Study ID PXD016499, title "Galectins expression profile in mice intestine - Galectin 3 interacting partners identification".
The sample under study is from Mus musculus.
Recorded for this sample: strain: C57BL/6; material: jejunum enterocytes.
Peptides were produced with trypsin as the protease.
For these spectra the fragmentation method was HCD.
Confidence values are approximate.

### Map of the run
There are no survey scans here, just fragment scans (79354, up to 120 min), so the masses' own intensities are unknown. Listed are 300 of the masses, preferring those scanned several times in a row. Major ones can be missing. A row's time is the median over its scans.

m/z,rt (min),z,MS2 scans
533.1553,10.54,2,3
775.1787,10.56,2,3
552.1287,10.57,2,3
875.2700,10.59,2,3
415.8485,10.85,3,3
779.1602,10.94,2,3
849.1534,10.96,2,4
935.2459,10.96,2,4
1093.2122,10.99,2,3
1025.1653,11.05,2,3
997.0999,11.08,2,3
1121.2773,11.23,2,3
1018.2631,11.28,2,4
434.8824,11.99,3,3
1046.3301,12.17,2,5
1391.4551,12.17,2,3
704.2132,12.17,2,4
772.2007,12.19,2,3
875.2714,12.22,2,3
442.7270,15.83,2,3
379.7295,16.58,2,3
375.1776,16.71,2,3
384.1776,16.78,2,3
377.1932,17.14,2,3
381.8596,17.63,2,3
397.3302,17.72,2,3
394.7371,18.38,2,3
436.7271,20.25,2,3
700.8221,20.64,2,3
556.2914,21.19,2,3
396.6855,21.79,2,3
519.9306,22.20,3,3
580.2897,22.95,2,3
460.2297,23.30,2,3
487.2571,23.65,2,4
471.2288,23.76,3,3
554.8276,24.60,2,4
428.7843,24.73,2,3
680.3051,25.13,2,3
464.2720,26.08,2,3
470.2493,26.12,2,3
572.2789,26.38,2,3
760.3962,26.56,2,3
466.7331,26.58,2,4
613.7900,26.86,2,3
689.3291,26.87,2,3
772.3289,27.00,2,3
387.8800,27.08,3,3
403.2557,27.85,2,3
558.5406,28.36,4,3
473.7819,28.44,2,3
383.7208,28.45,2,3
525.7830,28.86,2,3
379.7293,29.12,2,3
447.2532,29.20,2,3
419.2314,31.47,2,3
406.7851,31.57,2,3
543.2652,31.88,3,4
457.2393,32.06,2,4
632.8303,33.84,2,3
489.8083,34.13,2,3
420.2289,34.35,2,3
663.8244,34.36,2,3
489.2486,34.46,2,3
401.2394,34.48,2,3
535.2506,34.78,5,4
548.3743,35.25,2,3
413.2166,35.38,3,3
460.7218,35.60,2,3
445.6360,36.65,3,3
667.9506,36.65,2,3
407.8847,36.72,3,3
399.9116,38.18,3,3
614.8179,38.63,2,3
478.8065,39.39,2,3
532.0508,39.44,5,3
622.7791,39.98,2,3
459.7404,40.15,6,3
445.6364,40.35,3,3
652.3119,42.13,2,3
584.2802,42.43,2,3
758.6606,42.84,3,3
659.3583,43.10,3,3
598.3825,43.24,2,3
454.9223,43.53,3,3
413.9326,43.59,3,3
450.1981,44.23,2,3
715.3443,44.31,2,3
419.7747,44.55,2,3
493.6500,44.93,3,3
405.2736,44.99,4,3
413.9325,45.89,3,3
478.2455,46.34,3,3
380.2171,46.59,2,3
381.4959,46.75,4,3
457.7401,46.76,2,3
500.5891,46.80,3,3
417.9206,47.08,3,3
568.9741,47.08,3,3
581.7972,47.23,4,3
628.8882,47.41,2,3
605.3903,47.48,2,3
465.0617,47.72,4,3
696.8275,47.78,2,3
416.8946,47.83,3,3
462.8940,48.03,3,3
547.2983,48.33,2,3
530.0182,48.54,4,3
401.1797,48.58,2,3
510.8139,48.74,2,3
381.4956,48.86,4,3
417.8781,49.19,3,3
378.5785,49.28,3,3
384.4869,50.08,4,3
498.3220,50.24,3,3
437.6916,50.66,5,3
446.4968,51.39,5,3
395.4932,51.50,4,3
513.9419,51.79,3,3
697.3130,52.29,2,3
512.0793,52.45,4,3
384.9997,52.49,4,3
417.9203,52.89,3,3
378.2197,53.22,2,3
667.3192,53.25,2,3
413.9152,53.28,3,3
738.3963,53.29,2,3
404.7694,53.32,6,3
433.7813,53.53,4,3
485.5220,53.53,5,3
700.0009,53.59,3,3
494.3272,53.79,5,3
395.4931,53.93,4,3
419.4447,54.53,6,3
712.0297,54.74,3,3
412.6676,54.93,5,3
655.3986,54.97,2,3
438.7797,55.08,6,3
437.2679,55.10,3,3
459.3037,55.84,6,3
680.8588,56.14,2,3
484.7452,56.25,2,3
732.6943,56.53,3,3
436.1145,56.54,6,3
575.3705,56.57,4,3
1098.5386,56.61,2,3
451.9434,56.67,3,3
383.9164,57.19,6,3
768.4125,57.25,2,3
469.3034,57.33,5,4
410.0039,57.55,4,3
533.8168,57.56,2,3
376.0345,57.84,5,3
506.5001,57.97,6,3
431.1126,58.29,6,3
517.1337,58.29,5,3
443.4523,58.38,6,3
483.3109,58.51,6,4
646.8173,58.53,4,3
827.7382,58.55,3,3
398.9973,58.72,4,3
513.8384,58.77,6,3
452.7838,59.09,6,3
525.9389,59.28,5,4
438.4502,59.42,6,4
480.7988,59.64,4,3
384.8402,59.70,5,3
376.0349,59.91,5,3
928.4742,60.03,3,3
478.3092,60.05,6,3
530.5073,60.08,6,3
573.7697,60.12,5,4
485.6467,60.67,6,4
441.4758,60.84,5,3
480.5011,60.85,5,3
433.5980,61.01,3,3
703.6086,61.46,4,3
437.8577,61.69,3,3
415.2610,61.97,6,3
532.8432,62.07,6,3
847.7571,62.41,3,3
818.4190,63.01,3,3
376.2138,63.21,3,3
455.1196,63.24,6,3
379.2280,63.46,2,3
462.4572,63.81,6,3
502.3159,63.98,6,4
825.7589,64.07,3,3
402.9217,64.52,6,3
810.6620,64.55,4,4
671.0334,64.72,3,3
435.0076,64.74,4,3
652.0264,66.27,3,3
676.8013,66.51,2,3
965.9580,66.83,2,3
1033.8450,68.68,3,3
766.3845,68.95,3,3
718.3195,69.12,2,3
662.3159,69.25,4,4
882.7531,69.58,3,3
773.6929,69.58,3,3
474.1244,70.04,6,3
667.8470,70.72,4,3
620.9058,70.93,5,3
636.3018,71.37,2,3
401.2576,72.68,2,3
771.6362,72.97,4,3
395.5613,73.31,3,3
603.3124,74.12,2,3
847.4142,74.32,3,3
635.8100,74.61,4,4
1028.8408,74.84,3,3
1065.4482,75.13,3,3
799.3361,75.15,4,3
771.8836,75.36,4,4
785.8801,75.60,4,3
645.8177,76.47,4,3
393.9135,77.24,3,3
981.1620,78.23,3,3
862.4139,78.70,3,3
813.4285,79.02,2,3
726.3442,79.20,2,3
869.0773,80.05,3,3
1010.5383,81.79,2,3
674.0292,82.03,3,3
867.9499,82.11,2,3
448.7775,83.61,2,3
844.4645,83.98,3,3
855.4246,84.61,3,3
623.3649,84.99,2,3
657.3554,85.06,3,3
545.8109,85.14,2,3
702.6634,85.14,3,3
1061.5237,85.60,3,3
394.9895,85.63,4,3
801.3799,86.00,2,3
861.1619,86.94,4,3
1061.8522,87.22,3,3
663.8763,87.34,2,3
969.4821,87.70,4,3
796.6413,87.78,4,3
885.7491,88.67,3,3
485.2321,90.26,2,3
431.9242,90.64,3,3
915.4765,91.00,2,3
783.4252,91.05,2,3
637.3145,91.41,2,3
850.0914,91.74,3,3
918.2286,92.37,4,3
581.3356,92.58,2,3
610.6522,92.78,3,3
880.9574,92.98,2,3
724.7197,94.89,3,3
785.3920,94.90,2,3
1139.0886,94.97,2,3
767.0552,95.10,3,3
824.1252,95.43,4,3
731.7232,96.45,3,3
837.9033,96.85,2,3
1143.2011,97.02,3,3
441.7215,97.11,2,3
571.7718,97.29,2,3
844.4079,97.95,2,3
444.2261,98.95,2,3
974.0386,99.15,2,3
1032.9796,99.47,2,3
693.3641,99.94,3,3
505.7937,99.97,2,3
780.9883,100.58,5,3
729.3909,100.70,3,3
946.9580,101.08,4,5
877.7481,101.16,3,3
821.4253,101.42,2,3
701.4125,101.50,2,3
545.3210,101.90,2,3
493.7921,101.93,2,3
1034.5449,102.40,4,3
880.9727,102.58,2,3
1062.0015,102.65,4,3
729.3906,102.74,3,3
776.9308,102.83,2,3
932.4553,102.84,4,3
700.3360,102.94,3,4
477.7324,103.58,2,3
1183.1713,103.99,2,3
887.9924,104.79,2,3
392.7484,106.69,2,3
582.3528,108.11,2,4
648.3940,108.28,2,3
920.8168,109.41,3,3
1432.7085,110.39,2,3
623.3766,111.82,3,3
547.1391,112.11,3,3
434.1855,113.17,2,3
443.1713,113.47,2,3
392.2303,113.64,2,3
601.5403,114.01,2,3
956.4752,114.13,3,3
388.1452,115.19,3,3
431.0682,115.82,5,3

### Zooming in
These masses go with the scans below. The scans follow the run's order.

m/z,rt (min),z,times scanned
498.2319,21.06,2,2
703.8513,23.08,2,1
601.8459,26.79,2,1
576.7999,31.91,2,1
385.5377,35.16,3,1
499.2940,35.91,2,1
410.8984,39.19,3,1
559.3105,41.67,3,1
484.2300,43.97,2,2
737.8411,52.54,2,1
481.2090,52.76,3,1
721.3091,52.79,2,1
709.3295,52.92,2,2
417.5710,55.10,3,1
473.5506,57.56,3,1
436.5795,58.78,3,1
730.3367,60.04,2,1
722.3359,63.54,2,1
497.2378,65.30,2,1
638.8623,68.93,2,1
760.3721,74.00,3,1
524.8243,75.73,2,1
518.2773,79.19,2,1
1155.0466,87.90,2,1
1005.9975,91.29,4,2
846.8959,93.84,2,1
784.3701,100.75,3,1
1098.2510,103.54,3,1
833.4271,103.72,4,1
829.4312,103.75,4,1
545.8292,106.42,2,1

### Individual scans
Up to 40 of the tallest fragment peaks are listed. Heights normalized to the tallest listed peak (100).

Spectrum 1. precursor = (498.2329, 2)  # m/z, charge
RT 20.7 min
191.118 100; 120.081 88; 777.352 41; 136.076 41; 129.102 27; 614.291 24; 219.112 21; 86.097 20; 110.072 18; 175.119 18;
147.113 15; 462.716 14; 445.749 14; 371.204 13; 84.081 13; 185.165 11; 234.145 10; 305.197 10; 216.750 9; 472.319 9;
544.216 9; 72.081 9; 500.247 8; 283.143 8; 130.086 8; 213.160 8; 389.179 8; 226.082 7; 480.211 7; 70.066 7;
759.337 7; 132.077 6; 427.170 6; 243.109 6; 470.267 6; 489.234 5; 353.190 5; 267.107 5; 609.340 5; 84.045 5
Peptide call: AFYNEHSK
Probability correct: 99%
Close rivals: -
Interpreted peaks:
m/z 191.118: a2
m/z 120.081: imm. F
m/z 777.352: y6
m/z 136.076: imm. Y
m/z 129.102: y1-H2O
m/z 614.291: y5
m/z 219.112: b2
m/z 110.072: imm. H
m/z 147.113: y1
m/z 462.716: y7^2
m/z 371.204: y3
m/z 84.081: imm. K-NH3
m/z 234.145: y2
m/z 544.216: int YNEH
m/z 500.247: y4
m/z 130.086: y1-NH3
m/z 389.179: y6^2
m/z 759.337: y6-H2O
m/z 489.234: precursor-H2O^2
m/z 353.190: y3-H2O
m/z 267.107: int EH
m/z 84.045: imm. E-H2O

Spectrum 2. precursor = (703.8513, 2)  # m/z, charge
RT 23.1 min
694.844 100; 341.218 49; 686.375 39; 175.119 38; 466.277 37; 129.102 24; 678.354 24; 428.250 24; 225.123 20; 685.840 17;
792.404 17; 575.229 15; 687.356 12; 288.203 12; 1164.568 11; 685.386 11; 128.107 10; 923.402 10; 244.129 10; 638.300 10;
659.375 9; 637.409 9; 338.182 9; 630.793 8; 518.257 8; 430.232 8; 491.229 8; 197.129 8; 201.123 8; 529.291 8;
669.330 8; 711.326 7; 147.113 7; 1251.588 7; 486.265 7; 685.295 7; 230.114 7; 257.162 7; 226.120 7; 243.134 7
Peptide call: [Acetyl]-ISEDKNPDYRK
Probability correct: 90%
Close rivals: -
Interpreted peaks:
m/z 694.844: precursor-H2O^2
m/z 466.277: y3
m/z 129.102: y1-H2O
m/z 678.354: y5
m/z 225.123: b2-H2O
m/z 792.404: y6
m/z 1164.568: y9
m/z 128.107: a1
m/z 923.402: b8-H2O
m/z 244.129: int DK
m/z 630.793: b10^2
m/z 518.257: y8^2
m/z 711.326: b6-H2O
m/z 147.113: y1
m/z 1251.588: y10
m/z 243.134: b2

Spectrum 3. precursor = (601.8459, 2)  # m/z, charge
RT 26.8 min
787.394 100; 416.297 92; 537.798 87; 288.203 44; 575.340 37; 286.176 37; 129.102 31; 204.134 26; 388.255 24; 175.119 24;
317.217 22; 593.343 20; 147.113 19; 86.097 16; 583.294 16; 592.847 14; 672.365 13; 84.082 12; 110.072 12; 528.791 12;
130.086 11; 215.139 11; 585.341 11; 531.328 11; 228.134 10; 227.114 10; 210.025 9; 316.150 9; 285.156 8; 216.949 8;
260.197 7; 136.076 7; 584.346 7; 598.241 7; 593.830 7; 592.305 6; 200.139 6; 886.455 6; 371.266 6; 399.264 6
Peptide call: SRLTVDDIRK
Probability correct: 90%
Close rivals: -
Interpreted peaks:
m/z 787.394: b7
m/z 416.297: y3
m/z 129.102: y1-H2O
m/z 593.343: precursor-H2O^2 13C
m/z 147.113: y1
m/z 86.097: imm. L/I
m/z 592.847: precursor-H2O^2
m/z 672.365: b6
m/z 84.082: imm. K-NH3
m/z 528.791: b9^2
m/z 130.086: y1-NH3
m/z 531.328: y4
m/z 227.114: b2-NH3
m/z 316.150: int TVD
m/z 399.264: y3-NH3

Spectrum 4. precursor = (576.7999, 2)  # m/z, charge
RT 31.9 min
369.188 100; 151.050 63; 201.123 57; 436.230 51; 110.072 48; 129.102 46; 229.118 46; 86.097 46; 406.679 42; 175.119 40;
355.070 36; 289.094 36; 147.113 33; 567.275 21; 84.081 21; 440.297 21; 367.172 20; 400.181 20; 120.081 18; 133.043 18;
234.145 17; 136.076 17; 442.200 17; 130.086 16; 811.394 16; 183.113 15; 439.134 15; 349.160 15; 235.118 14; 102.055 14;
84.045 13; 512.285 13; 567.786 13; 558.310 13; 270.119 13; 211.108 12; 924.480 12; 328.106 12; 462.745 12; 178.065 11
Peptide call: [Acetyl]-SVIGHLHPHGG
Probability correct: 70%
Close rivals: -
Interpreted peaks:
m/z 201.123: a2
m/z 110.072: imm. H
m/z 229.118: b2
m/z 86.097: imm. L/I
m/z 367.172: y4
m/z 811.394: y8
m/z 349.160: y4-H2O
m/z 102.055: a1
m/z 270.119: y3
m/z 211.108: b2-H2O
m/z 924.480: y9
m/z 462.745: y9^2

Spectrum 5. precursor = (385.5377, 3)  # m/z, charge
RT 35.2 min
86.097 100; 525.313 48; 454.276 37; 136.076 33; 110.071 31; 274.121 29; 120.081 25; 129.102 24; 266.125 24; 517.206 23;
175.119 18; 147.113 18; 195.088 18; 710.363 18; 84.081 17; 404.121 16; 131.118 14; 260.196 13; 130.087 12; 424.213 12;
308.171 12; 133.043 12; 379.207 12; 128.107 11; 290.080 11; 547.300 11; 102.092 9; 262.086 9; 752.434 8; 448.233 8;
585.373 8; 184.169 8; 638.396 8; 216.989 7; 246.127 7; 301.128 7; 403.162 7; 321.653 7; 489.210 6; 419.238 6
Peptide call: LC[Carbamidomethyl]ENIAGHLK
Probability correct: 99%
Close rivals: -
Interpreted peaks:
m/z 86.097: imm. L/I
m/z 525.313: y5
m/z 454.276: y4
m/z 110.071: imm. H
m/z 274.121: b2
m/z 129.102: y1-H2O
m/z 266.125: int AGH
m/z 517.206: b4
m/z 147.113: y1
m/z 195.088: int GH
m/z 84.081: imm. K-NH3
m/z 404.121: int C[Carbamidomethyl]EN
m/z 260.196: y2
m/z 130.087: y1-NH3
m/z 308.171: int GHL
m/z 133.043: imm. C(cam)
m/z 379.207: int IAGH
m/z 290.080: int C[Carbamidomethyl]E
m/z 262.086: int C[Carbamidomethyl]E-CO
m/z 752.434: y7
m/z 638.396: y6
m/z 246.127: a2
m/z 403.162: b3
m/z 489.210: a4

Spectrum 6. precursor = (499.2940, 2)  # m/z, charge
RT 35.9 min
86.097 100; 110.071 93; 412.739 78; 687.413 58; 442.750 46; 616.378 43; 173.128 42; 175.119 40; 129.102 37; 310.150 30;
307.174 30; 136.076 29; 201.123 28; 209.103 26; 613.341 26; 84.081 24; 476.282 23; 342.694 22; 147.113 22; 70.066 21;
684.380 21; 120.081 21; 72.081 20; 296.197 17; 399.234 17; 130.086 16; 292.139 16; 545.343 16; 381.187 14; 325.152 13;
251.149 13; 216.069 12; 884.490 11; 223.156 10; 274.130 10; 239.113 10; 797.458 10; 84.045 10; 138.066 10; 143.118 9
Peptide call: ISLAHSLTR
Probability correct: 99%
Close rivals: -
Interpreted peaks:
m/z 86.097: imm. L/I
m/z 110.071: imm. H
m/z 442.750: y8^2
m/z 173.128: a2
m/z 175.119: y1
m/z 307.174: y5^2
m/z 201.123: b2
m/z 209.103: int AH
m/z 613.341: y5
m/z 476.282: y4
m/z 342.694: y6^2
m/z 684.380: y6
m/z 296.197: b3-H2O
m/z 399.234: y7^2
m/z 884.490: y8
m/z 797.458: y7

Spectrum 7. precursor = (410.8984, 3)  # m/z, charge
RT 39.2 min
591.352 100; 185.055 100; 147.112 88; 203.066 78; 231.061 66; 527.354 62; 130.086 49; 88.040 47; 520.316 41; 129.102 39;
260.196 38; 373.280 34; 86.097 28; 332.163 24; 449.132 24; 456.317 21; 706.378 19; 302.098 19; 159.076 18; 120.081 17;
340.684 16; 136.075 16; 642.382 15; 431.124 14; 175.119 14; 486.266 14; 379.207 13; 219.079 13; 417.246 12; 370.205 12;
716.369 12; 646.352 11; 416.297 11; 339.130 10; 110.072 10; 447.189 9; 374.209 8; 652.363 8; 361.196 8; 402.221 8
Peptide call: S[Formyl]RLTVDDIRK
Probability correct: 30%
Close rivals: -
Interpreted peaks:
m/z 147.112: y1
m/z 130.086: y1-NH3
m/z 88.040: a1
m/z 129.102: y1-H2O
m/z 86.097: imm. L/I
m/z 486.266: b4
m/z 646.352: y5
m/z 416.297: y3

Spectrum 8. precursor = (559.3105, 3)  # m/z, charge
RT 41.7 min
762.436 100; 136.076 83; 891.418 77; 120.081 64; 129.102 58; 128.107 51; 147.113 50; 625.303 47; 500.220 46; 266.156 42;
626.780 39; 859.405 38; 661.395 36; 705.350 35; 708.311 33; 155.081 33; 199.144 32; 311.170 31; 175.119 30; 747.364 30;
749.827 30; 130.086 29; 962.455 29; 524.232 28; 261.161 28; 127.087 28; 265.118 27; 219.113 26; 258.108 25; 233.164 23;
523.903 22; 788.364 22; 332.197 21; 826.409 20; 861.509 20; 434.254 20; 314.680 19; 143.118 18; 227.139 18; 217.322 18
Peptide call: KHPAPPPSNYDILVK
Probability correct: 90%
Close rivals: -
Interpreted peaks:
m/z 136.076: imm. Y
m/z 129.102: y1-H2O
m/z 147.113: y1
m/z 266.156: b5^2
m/z 130.086: y1-NH3
m/z 434.254: b4
m/z 314.680: b6^2

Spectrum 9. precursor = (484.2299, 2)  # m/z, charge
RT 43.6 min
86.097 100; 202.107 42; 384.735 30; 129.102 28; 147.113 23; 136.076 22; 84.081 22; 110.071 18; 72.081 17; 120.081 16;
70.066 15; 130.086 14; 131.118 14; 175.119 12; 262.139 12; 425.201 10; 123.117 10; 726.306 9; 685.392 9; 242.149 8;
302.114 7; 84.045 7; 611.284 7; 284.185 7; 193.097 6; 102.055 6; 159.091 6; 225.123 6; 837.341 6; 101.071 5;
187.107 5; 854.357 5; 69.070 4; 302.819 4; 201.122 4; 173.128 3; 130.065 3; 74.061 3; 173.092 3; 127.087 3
Peptide call: IQDWYDK
Probability correct: 99%
Close rivals: -
Interpreted peaks:
m/z 86.097: imm. L/I
m/z 129.102: y1-H2O
m/z 147.113: y1
m/z 136.076: imm. Y
m/z 84.081: imm. K-NH3
m/z 130.086: y1-NH3
m/z 262.139: y2
m/z 425.201: y3
m/z 726.306: y5
m/z 242.149: b2
m/z 302.114: int DW
m/z 84.045: imm. Q-NH3
m/z 611.284: y4
m/z 159.091: imm. W
m/z 225.123: b2-NH3
m/z 837.341: y6-NH3
m/z 101.071: imm. Q
m/z 854.357: y6

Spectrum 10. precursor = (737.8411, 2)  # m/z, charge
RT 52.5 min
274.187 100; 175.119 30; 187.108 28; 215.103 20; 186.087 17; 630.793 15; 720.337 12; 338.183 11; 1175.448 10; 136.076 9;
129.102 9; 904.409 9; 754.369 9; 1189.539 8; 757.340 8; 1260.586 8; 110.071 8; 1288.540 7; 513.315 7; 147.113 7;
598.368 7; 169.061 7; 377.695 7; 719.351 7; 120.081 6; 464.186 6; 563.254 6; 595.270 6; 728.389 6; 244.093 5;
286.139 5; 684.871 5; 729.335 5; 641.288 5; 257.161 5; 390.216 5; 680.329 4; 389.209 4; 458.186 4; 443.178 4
Peptide call: DVAGDIFH[Carbamidomethyl]QQC[Carbamidomethyl]K
Probability correct: 75%
Close rivals: -
Interpreted peaks:
m/z 187.108: a2
m/z 215.103: b2
m/z 630.793: y10^2
m/z 129.102: y1-H2O
m/z 904.409: y6
m/z 1189.539: y9
m/z 757.340: y5
m/z 1260.586: y10
m/z 110.071: imm. H
m/z 147.113: y1
m/z 120.081: imm. F
m/z 563.254: y4
m/z 595.270: y9^2
m/z 244.093: int AGD
m/z 286.139: b3
m/z 680.329: y11^2
m/z 458.186: b5

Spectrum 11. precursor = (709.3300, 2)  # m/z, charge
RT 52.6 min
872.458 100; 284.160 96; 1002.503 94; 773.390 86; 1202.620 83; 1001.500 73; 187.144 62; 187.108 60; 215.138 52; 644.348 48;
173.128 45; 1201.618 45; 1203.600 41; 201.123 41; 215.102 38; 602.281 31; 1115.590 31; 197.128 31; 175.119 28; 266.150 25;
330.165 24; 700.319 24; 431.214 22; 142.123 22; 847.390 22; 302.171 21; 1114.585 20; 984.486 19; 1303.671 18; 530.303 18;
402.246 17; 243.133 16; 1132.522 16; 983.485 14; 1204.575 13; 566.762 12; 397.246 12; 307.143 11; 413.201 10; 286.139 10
Peptide call: DVAGDIFHQQC[Carbamidomethyl]K
Probability correct: 90%
Close rivals: -
Interpreted peaks:
m/z 187.108: a2
m/z 215.102: b2
m/z 602.281: y10^2
m/z 700.319: y5
m/z 847.390: y6
m/z 1132.522: y9
m/z 566.762: y9^2
m/z 307.143: y2
m/z 286.139: b3
Probably co-isolated: ITSLEVENQNLR, charge 2, m/z 708.38; its peaks: y1 175.119, b2 215.138, b3 302.171, y3 402.246, y4 530.303, y5 644.348, y6 773.390, y7 872.458, y8 1001.500, y9 1114.585, y10 1201.618

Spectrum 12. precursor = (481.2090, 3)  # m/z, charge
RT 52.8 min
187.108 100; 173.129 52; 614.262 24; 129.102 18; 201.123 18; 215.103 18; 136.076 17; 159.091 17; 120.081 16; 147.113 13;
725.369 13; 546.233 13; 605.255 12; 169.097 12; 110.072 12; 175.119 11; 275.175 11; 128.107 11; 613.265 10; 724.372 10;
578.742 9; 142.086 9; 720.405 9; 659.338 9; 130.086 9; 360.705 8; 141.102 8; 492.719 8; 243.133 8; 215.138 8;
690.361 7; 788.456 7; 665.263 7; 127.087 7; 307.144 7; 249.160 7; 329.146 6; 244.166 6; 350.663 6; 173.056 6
Peptide call: DVAGDIFHQQC[Carbamidomethyl]K with an aluminium ion in place of three protons (+23.958 Da); the site is not settled
Probability correct: 40%
Close rivals: -
Interpreted peaks:
m/z 187.108: a2
m/z 614.262: y10^2
m/z 129.102: y1-H2O
m/z 215.103: b2
m/z 120.081: imm. F
m/z 147.113: y1
m/z 546.233: y4-NH3
m/z 605.255: y10-H2O^2
m/z 110.072: imm. H
m/z 578.742: y9^2
m/z 130.086: y1-NH3
m/z 307.144: y2
m/z 350.663: y5^2

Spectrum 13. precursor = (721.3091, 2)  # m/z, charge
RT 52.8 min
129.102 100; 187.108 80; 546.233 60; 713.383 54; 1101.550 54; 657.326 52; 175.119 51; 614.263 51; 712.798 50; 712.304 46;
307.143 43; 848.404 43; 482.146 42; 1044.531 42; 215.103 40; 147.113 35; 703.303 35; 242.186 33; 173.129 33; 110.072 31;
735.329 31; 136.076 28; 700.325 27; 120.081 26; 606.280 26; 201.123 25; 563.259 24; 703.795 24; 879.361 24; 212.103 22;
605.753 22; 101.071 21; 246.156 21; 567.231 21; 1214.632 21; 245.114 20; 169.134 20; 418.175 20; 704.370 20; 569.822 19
Relative to scan 11, the neutral mass is about 23.96 Da heavier. Recurring here: scan 11's b2, y2 and y5. Moved by the same mass, divided by the ion's charge: scan 11's y10^2 to 614.263.
Peptide call: DVAGDIFHQQC[Carbamidomethyl]K with an aluminium ion in place of three protons (+23.958 Da); the site is not settled
Probability correct: 90%
Close rivals: -
Interpreted peaks:
m/z 129.102: y1-H2O
m/z 187.108: a2
m/z 546.233: y4-NH3
m/z 614.263: y10^2
m/z 712.798: precursor-NH3^2
m/z 712.304: precursor-H2O^2
m/z 307.143: y2
m/z 482.146: b5
m/z 215.103: b2
m/z 147.113: y1
m/z 110.072: imm. H
m/z 700.325: y5
m/z 120.081: imm. F
m/z 563.259: y4
m/z 879.361: b8
m/z 605.753: y10-NH3^2
m/z 101.071: imm. Q
m/z 418.175: y3-NH3

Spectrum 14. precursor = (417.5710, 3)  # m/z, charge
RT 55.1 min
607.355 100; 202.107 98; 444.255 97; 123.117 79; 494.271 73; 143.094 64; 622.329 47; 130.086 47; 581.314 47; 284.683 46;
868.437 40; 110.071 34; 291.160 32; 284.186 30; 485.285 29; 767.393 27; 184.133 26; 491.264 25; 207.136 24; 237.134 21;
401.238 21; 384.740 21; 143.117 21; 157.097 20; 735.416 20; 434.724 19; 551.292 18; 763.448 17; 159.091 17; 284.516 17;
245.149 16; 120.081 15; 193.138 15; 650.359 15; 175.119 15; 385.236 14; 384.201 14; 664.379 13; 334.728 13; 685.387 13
Peptide call: VGIITWHPTAR
Probability correct: 99%
Close rivals: -
Interpreted peaks:
m/z 444.255: y4
m/z 494.271: b9-H2O^2
m/z 581.314: y5
m/z 868.437: y7
m/z 110.071: imm. H
m/z 291.160: y5^2
m/z 767.393: y6
m/z 491.264: y8^2
m/z 157.097: b2
m/z 434.724: y7^2
m/z 159.091: imm. W
m/z 175.119: y1
m/z 384.201: y6^2

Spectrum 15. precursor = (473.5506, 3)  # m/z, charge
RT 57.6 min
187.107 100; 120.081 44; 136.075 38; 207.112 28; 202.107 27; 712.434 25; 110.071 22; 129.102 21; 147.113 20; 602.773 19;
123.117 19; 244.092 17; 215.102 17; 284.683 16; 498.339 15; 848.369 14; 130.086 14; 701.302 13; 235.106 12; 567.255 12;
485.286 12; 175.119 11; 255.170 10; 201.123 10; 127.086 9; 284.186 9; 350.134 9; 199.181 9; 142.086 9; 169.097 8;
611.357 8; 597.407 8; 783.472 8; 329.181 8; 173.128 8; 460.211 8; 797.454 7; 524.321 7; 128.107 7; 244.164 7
Relative to scan 11, the neutral mass is about 0.98 Da heavier. Recurring here: scan 11's b2. Shifted by that mass, divided by the ion's charge: that scan's y5 to 701.302, y6 to 848.369, y9^2 to 567.255, y10^2 to 602.773.
Peptide call: DVAGDIFHQ[Deamidated]QC[Carbamidomethyl]K
Probability correct: 50%
Close rivals: DVAGDIFHQQ[Deamidated]C[Carbamidomethyl]K (confidence 35%)
Interpreted peaks (top candidate):
m/z 187.107: a2
m/z 120.081: imm. F
m/z 110.071: imm. H
m/z 129.102: y1-H2O
m/z 147.113: y1
m/z 602.773: y10^2
m/z 244.092: int AGD
m/z 215.102: b2
m/z 848.369: y6
m/z 130.086: y1-NH3
m/z 701.302: y5
m/z 567.255: y9^2

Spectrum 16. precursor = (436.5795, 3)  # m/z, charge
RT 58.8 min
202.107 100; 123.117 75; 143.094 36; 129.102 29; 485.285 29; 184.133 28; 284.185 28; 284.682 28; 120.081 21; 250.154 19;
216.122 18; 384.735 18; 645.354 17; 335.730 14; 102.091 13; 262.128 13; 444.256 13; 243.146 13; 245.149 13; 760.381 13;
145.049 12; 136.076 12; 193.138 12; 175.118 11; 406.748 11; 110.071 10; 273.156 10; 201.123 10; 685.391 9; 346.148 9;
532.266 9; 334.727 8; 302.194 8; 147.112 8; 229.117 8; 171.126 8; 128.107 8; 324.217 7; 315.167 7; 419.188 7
Peptide call: [Carbamidomethyl]-VGIITWHPTAR
Probability correct: 15%
Close rivals: VGIITWH[Carbamidomethyl]PTAR (confidence 15%)
Interpreted peaks (top candidate):
m/z 129.102: a1
m/z 444.256: y4
m/z 175.118: y1
m/z 110.071: imm. H

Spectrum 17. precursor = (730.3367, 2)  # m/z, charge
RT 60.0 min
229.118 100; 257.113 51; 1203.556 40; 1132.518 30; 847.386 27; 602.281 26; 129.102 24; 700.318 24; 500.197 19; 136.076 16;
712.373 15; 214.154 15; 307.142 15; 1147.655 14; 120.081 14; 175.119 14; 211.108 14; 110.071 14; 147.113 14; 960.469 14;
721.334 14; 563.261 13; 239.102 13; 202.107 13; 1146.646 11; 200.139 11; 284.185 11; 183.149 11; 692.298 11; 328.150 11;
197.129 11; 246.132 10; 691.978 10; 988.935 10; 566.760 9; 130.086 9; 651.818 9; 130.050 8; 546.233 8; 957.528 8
Against scan 11, the neutral mass is about 42.01 Da heavier. The peaks in common include scan 11's y2, y5, y6, y9, y9^2 and y10^2. Moved by the same mass: that scan's b2 to 257.113, b3 to 328.150.
Peptide call: [Acetyl]-DVAGDIFHQQC[Carbamidomethyl]K
Probability correct: 85%
Close rivals: -
Interpreted peaks:
m/z 229.118: a2
m/z 257.113: b2
m/z 1203.556: y10
m/z 1132.518: y9
m/z 847.386: y6
m/z 602.281: y10^2
m/z 129.102: y1-H2O
m/z 700.318: y5
m/z 500.197: b5
m/z 307.142: y2
m/z 120.081: imm. F
m/z 110.071: imm. H
m/z 147.113: y1
m/z 960.469: y7
m/z 721.334: precursor-H2O^2
m/z 563.261: y4
m/z 239.102: b2-H2O
m/z 328.150: b3
m/z 566.760: y9^2
m/z 130.086: y1-NH3
m/z 651.818: y11^2
m/z 130.050: a1
m/z 546.233: y4-NH3

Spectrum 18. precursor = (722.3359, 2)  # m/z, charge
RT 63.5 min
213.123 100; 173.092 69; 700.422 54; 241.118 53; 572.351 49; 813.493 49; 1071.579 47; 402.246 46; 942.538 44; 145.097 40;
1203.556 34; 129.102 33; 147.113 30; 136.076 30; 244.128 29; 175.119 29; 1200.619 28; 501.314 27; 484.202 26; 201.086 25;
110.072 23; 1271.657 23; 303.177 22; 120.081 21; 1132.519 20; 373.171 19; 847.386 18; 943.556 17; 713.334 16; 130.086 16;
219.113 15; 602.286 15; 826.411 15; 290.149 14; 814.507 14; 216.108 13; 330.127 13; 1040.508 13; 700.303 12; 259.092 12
Peptide call: no reliable match

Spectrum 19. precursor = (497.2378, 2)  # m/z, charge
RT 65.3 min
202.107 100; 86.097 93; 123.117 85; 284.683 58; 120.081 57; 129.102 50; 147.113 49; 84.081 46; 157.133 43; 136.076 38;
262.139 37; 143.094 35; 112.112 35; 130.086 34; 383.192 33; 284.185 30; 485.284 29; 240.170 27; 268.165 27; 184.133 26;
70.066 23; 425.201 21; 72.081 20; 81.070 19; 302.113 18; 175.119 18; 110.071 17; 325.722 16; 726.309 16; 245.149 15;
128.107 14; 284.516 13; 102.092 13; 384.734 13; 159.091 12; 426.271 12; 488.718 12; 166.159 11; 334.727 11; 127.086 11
Against scan 9, this peptide measures about 26.02 Da heavier. Recurring here: scan 9's y1, y2, y3 and y5. Shifted by that mass: scan 9's b2 to 268.165.
Peptide call: [Delta:H(2)C(2)]-IQDWYDK
Probability correct: 90%
Close rivals: -
Interpreted peaks:
m/z 86.097: imm. L/I
m/z 129.102: y1-H2O
m/z 147.113: y1
m/z 84.081: imm. K-NH3
m/z 136.076: imm. Y
m/z 262.139: y2
m/z 112.112: a1
m/z 130.086: y1-NH3
m/z 383.192: b3
m/z 240.170: a2
m/z 268.165: b2
m/z 425.201: y3
m/z 726.309: y5
m/z 159.091: imm. W
m/z 488.718: precursor-NH3^2

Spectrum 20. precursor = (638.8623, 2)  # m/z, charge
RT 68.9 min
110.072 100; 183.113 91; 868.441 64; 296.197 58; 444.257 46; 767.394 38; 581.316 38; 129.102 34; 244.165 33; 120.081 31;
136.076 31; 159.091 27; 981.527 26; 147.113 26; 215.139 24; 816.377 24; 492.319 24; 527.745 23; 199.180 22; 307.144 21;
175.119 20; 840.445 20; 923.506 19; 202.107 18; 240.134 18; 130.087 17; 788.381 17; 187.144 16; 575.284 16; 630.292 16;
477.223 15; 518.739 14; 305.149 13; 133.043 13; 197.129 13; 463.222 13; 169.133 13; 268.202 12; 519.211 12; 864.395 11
Against scan 14, the neutral mass is about 26.02 Da heavier. Shared peaks include scan 14's y1, y4, y5, y6 and y7. Moved by the same mass: that scan's b2 to 183.113.
Peptide call: [Delta:H(2)C(2)]-VGIITWHPTAR
Probability correct: 85%
Close rivals: -
Interpreted peaks:
m/z 110.072: imm. H
m/z 183.113: b2
m/z 868.441: y7
m/z 296.197: b3
m/z 444.257: y4
m/z 767.394: y6
m/z 581.316: y5
m/z 159.091: imm. W
m/z 981.527: y8
m/z 215.139: int IT
m/z 492.319: b5-H2O
m/z 175.119: y1
m/z 187.144: int IT-CO
m/z 197.129: int IT-H2O
m/z 268.202: a3

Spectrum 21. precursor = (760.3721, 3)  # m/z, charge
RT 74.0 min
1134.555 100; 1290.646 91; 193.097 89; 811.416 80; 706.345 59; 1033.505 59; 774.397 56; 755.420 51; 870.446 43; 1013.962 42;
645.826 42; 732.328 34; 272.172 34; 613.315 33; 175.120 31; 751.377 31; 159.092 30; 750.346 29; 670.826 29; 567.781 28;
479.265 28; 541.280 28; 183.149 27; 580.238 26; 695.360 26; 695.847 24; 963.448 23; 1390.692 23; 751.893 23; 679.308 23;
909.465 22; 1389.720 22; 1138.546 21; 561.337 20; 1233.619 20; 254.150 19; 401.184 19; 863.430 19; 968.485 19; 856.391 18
Peptide call: no reliable match

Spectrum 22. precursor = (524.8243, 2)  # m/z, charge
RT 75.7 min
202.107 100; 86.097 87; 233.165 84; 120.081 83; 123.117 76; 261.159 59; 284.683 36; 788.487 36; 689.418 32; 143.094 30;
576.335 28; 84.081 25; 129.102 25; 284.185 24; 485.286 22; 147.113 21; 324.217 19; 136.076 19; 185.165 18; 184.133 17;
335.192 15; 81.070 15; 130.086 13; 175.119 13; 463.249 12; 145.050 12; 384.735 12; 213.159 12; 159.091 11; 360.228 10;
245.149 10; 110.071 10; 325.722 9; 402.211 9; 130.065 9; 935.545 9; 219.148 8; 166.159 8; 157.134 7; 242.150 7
Peptide call: LFVLLQTSK
Probability correct: 99%
Close rivals: -
Interpreted peaks:
m/z 86.097: imm. L/I
m/z 233.165: a2
m/z 120.081: imm. F
m/z 261.159: b2
m/z 788.487: y7
m/z 689.418: y6
m/z 576.335: y5
m/z 84.081: imm. K-NH3
m/z 129.102: y1-H2O
m/z 147.113: y1
m/z 185.165: int VL-CO
m/z 335.192: y3
m/z 130.086: y1-NH3
m/z 463.249: y4
m/z 213.159: int VL
m/z 360.228: b3
m/z 242.150: int LQ

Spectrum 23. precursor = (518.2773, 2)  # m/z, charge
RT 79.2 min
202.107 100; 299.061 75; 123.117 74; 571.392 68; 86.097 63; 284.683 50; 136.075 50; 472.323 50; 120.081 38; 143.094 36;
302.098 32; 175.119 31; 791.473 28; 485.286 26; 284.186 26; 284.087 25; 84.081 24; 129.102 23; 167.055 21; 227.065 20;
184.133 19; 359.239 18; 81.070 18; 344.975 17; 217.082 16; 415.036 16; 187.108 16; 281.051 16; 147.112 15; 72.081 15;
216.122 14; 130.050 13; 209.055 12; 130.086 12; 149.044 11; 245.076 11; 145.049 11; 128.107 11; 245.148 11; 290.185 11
Peptide call: [Acetyl]-DSGYVIALR
Probability correct: 75%
Close rivals: -
Interpreted peaks:
m/z 571.392: y5
m/z 86.097: imm. L/I
m/z 136.075: imm. Y
m/z 472.323: y4
m/z 302.098: b3
m/z 175.119: y1
m/z 791.473: y7
m/z 284.087: b3-H2O
m/z 227.065: b2-H2O
m/z 359.239: y3
m/z 217.082: a2
m/z 72.081: imm. V
m/z 130.050: a1
m/z 245.076: b2

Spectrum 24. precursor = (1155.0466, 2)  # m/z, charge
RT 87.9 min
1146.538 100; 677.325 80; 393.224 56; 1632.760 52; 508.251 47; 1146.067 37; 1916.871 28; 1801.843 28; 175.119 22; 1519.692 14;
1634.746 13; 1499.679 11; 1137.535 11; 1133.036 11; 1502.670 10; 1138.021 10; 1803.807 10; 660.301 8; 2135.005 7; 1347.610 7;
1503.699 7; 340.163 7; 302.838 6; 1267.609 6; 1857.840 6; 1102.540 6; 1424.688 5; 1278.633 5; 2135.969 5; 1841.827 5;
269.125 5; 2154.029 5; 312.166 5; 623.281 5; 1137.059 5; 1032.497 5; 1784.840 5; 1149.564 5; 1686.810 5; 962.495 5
Peptide call: REYLDLTASNNFYVDDFAR
Probability correct: 99%
Close rivals: -
Interpreted peaks:
m/z 1146.538: y9
m/z 677.325: b5
m/z 393.224: y3
m/z 1632.760: y14
m/z 508.251: y4
m/z 1916.871: b16
m/z 1801.843: b15
m/z 175.119: y1
m/z 1519.692: y13
m/z 1502.670: y13-NH3
m/z 660.301: b5-NH3
m/z 2135.005: b18
m/z 1347.610: y11
m/z 1424.688: b12
m/z 2135.969: y18-NH3
m/z 269.125: b2-NH3
m/z 623.281: y5
m/z 1032.497: y8
m/z 1784.840: b15-NH3
m/z 1686.810: b14
m/z 962.495: b8

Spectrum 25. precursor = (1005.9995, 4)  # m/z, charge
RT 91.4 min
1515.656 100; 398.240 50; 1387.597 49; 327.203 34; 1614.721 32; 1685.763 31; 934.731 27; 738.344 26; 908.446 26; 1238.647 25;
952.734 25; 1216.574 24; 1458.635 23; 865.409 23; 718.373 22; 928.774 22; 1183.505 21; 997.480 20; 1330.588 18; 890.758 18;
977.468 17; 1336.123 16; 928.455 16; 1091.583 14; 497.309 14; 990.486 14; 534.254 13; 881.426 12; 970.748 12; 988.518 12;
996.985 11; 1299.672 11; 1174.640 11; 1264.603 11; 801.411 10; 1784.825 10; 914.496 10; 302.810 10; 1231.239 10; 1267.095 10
Peptide call: TQVC[Carbamidomethyl]GILREELYQGDAFHQADTHIFIIM[Oxidation]GASGDLAK
Probability correct: 90%
Close rivals: -
Interpreted peaks:
m/z 908.446: b16-H2O^2
m/z 1238.647: y12
m/z 1216.574: b21^2
m/z 865.409: y9
m/z 718.373: y8
m/z 890.758: b23^3
m/z 977.468: b25^3
m/z 928.455: b24^3
m/z 1091.583: y11
m/z 1299.672: b11
m/z 801.411: y9-CH4SO
m/z 914.496: y10-CH4SO
m/z 1267.095: b22^2
Probably co-isolated: NIVAVGAGFC[Carbamidomethyl]DGLGFGDNTK, charge 2, m/z 1006.48; its peaks: b3 327.203, b4 398.240, b5 497.309, y5 534.254, y7 738.344, y11 1183.505, y13 1387.597, y14 1458.635, y15 1515.656, y16 1614.721, y17 1685.763, y18 1784.825

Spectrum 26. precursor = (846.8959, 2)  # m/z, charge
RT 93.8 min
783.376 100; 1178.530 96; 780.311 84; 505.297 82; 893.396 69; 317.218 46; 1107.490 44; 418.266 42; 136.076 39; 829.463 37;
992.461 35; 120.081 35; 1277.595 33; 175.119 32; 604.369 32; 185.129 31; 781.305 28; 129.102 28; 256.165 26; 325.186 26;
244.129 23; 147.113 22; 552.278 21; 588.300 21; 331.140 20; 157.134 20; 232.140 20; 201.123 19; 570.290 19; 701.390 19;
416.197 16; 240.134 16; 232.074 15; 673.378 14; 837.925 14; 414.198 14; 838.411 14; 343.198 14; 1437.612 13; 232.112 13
Peptide call: ALAC[Carbamidomethyl]VADVLGC[Carbamidomethyl]MAEGR
Probability correct: 99%
Close rivals: -
Interpreted peaks:
m/z 1178.530: y11
m/z 780.311: y7
m/z 893.396: y8
m/z 1107.490: y10
m/z 992.461: y9
m/z 1277.595: y12
m/z 175.119: y1
m/z 185.129: b2
m/z 256.165: b3
m/z 331.140: int AC[Carbamidomethyl]V
m/z 157.134: a2
m/z 232.140: y2
m/z 416.197: b4
m/z 232.074: int AC[Carbamidomethyl]
m/z 1437.612: y13

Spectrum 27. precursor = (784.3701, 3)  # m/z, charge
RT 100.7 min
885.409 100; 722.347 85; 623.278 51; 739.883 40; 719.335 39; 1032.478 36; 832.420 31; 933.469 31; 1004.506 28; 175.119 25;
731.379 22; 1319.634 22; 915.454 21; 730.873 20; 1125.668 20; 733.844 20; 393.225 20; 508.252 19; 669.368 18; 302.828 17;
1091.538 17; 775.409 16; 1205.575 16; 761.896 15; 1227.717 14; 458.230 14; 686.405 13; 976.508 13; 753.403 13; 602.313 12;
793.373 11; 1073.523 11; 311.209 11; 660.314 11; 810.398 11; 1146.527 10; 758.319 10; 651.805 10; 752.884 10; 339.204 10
Peptide call: [Acetyl]-REYLDLTASNNFYVDDFAR
Probability correct: 30%
Close rivals: -
Interpreted peaks:
m/z 885.409: y7
m/z 722.347: y6
m/z 623.278: y5
m/z 719.335: b5
m/z 1032.478: y8
m/z 832.420: b6
m/z 933.469: b7
m/z 1004.506: b8
m/z 175.119: y1
m/z 1319.634: b11
m/z 915.454: b7-H2O
m/z 733.844: b12^2
m/z 393.225: y3
m/z 508.252: y4
m/z 1091.538: b9
m/z 1205.575: b10
m/z 458.230: b7-H2O^2
m/z 976.508: a8
m/z 1073.523: b9-H2O
m/z 660.314: b11^2
m/z 1146.527: y9
m/z 651.805: b11-NH3^2

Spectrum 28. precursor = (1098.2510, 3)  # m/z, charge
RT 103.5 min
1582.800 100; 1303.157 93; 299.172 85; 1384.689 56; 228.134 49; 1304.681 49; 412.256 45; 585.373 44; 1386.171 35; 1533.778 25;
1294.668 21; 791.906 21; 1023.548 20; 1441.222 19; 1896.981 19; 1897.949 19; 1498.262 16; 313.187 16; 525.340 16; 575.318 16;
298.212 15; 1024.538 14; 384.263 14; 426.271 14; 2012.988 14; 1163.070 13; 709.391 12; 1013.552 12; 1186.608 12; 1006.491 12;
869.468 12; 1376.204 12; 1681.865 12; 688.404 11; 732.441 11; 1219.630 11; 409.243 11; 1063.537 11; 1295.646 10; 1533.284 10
Peptide call: VQALIYPALQALDTNVPSQQEGSHFPVLTR
Probability correct: 90%
Close rivals: -
Interpreted peaks:
m/z 1582.800: y14
m/z 299.172: b3
m/z 228.134: b2
m/z 412.256: b4
m/z 585.373: y5
m/z 1294.668: y24-NH3^2
m/z 791.906: y14^2
m/z 313.187: int QAL
m/z 525.340: b5
m/z 298.212: int ALI
m/z 384.263: a4
m/z 426.271: int QALI
m/z 1013.552: y9
m/z 1006.491: y18^2
m/z 1376.204: y25-NH3^2
m/z 1681.865: y15
m/z 688.404: b6
m/z 732.441: y6

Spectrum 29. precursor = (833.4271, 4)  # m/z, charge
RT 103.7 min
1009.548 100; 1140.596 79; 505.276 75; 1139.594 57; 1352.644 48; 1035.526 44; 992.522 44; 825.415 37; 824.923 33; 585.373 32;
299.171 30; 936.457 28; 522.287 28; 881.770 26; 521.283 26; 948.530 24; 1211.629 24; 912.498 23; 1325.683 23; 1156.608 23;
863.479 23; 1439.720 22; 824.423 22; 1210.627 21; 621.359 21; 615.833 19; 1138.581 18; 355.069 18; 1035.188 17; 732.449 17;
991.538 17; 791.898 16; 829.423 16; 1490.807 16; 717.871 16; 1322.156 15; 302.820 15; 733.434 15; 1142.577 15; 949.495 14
Peptide call: VQALIYPALQALDTNVPSQQEGSHFPVLTR + a potassium ion in place of a proton (+37.956 Da) (site open)
Probability correct: 40%
Close rivals: -
Interpreted peaks:
m/z 1035.526: y28^3 13C
m/z 585.373: y5
m/z 299.171: b3
m/z 881.770: y24^3
m/z 1035.188: y28^3
m/z 732.449: y6
m/z 791.898: y14^2
m/z 1322.156: y24^2
m/z 1142.577: y10

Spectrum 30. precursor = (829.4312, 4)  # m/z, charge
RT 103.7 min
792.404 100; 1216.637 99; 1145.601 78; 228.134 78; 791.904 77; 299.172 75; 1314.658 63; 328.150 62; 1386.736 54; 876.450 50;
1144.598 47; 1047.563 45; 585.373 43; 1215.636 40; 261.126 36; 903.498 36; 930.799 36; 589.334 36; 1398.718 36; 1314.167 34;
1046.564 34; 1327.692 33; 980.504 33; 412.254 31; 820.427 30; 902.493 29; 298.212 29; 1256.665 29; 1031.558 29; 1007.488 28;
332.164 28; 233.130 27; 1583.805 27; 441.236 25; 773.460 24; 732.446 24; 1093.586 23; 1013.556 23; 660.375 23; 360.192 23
Peptide call: VQALIYPALQALDTNVPSQQEGSHFPVLTR + a sodium ion in place of a proton (+21.982 Da) (site open)
Probability correct: 40%
Close rivals: -
Interpreted peaks:
m/z 792.404: y14^2 13C
m/z 228.134: b2
m/z 791.904: y14^2
m/z 299.172: b3
m/z 1314.658: y24^2 13C
m/z 876.450: y24^3
m/z 585.373: y5
m/z 930.799: y25^3
m/z 1398.718: y12
m/z 1314.167: y24^2
m/z 412.254: b4
m/z 820.427: y22^3
m/z 298.212: int ALI
m/z 332.164: int YPA
m/z 732.446: y6
m/z 1013.556: y9

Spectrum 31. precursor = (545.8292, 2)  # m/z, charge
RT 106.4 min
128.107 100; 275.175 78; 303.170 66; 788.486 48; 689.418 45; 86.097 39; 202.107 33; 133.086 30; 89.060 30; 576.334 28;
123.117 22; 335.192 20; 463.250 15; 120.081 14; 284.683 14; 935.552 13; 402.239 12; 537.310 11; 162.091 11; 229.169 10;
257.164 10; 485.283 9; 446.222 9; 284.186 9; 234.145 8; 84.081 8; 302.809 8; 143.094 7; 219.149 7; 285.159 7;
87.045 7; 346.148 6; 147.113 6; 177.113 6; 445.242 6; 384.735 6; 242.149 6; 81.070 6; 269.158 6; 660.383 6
Compared with scan 22, this peptide measures about 42.01 Da heavier. The peaks in common include that scan's y1, y3, y4, y5, y6 and y7. Moved by the same mass: scan 22's b2 to 303.170, b3 to 402.239.
Peptide call: [Acetyl]-LFVLLQTSK
Probability correct: 85%
Close rivals: -
Interpreted peaks:
m/z 128.107: a1
m/z 275.175: a2
m/z 303.170: b2
m/z 788.486: y7
m/z 689.418: y6
m/z 86.097: imm. L/I
m/z 576.334: y5
m/z 335.192: y3
m/z 463.250: y4
m/z 120.081: imm. F
m/z 935.552: y8
m/z 402.239: b3
m/z 537.310: precursor-NH3^2
m/z 446.222: y4-NH3
m/z 234.145: y2
m/z 84.081: imm. K-NH3
m/z 285.159: b2-H2O
m/z 147.113: y1
m/z 445.242: y4-H2O
m/z 242.149: int LQ

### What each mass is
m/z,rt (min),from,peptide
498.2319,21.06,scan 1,AFYNEHSK
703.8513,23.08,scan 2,[Acetyl]-ISEDKNPDYRK
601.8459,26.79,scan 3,SRLTVDDIRK
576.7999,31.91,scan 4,[Acetyl]-SVIGHLHPHGG (uncertain)
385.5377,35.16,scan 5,LC[Carbamidomethyl]ENIAGHLK
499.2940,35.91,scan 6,ISLAHSLTR
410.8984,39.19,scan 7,S[Formyl]RLTVDDIRK (only a guess)
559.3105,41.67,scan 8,KHPAPPPSNYDILVK
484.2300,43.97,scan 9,IQDWYDK
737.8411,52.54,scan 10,DVAGDIFH[Carbamidomethyl]QQC[Carbamidomethyl]K (uncertain)
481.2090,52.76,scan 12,"DVAGDIFHQQC[Carbamidomethyl]K and an aluminium ion in place of three protons (+23.958 Da), position not fixed by the fragments (only a guess)"
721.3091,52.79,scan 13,DVAGDIFHQQC[Carbamidomethyl]K + an aluminium ion in place of three protons (+23.958 Da) (site open)
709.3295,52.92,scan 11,DVAGDIFHQQC[Carbamidomethyl]K
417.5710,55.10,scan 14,VGIITWHPTAR
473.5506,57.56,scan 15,DVAGDIFHQ[Deamidated]QC[Carbamidomethyl]K (site uncertain)
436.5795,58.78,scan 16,[Carbamidomethyl]-VGIITWHPTAR (only a guess)
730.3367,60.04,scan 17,[Acetyl]-DVAGDIFHQQC[Carbamidomethyl]K
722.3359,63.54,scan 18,unassigned
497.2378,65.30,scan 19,[Delta:H(2)C(2)]-IQDWYDK
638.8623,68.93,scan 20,[Delta:H(2)C(2)]-VGIITWHPTAR
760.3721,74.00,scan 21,unassigned
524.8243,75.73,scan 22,LFVLLQTSK
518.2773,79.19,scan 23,[Acetyl]-DSGYVIALR (uncertain)
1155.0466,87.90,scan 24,REYLDLTASNNFYVDDFAR
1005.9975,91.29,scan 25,TQVC[Carbamidomethyl]GILREELYQGDAFHQADTHIFIIM[Oxidation]GASGDLAK
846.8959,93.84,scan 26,ALAC[Carbamidomethyl]VADVLGC[Carbamidomethyl]MAEGR
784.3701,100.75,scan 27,[Acetyl]-REYLDLTASNNFYVDDFAR (only a guess)
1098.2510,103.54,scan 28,VQALIYPALQALDTNVPSQQEGSHFPVLTR
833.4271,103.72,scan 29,"VQALIYPALQALDTNVPSQQEGSHFPVLTR and a potassium ion in place of a proton (+37.956 Da), position not fixed by the fragments (only a guess)"
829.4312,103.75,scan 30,VQALIYPALQALDTNVPSQQEGSHFPVLTR with a sodium ion in place of a proton (+21.982 Da) (unlocalised) (only a guess)
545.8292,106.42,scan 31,[Acetyl]-LFVLLQTSK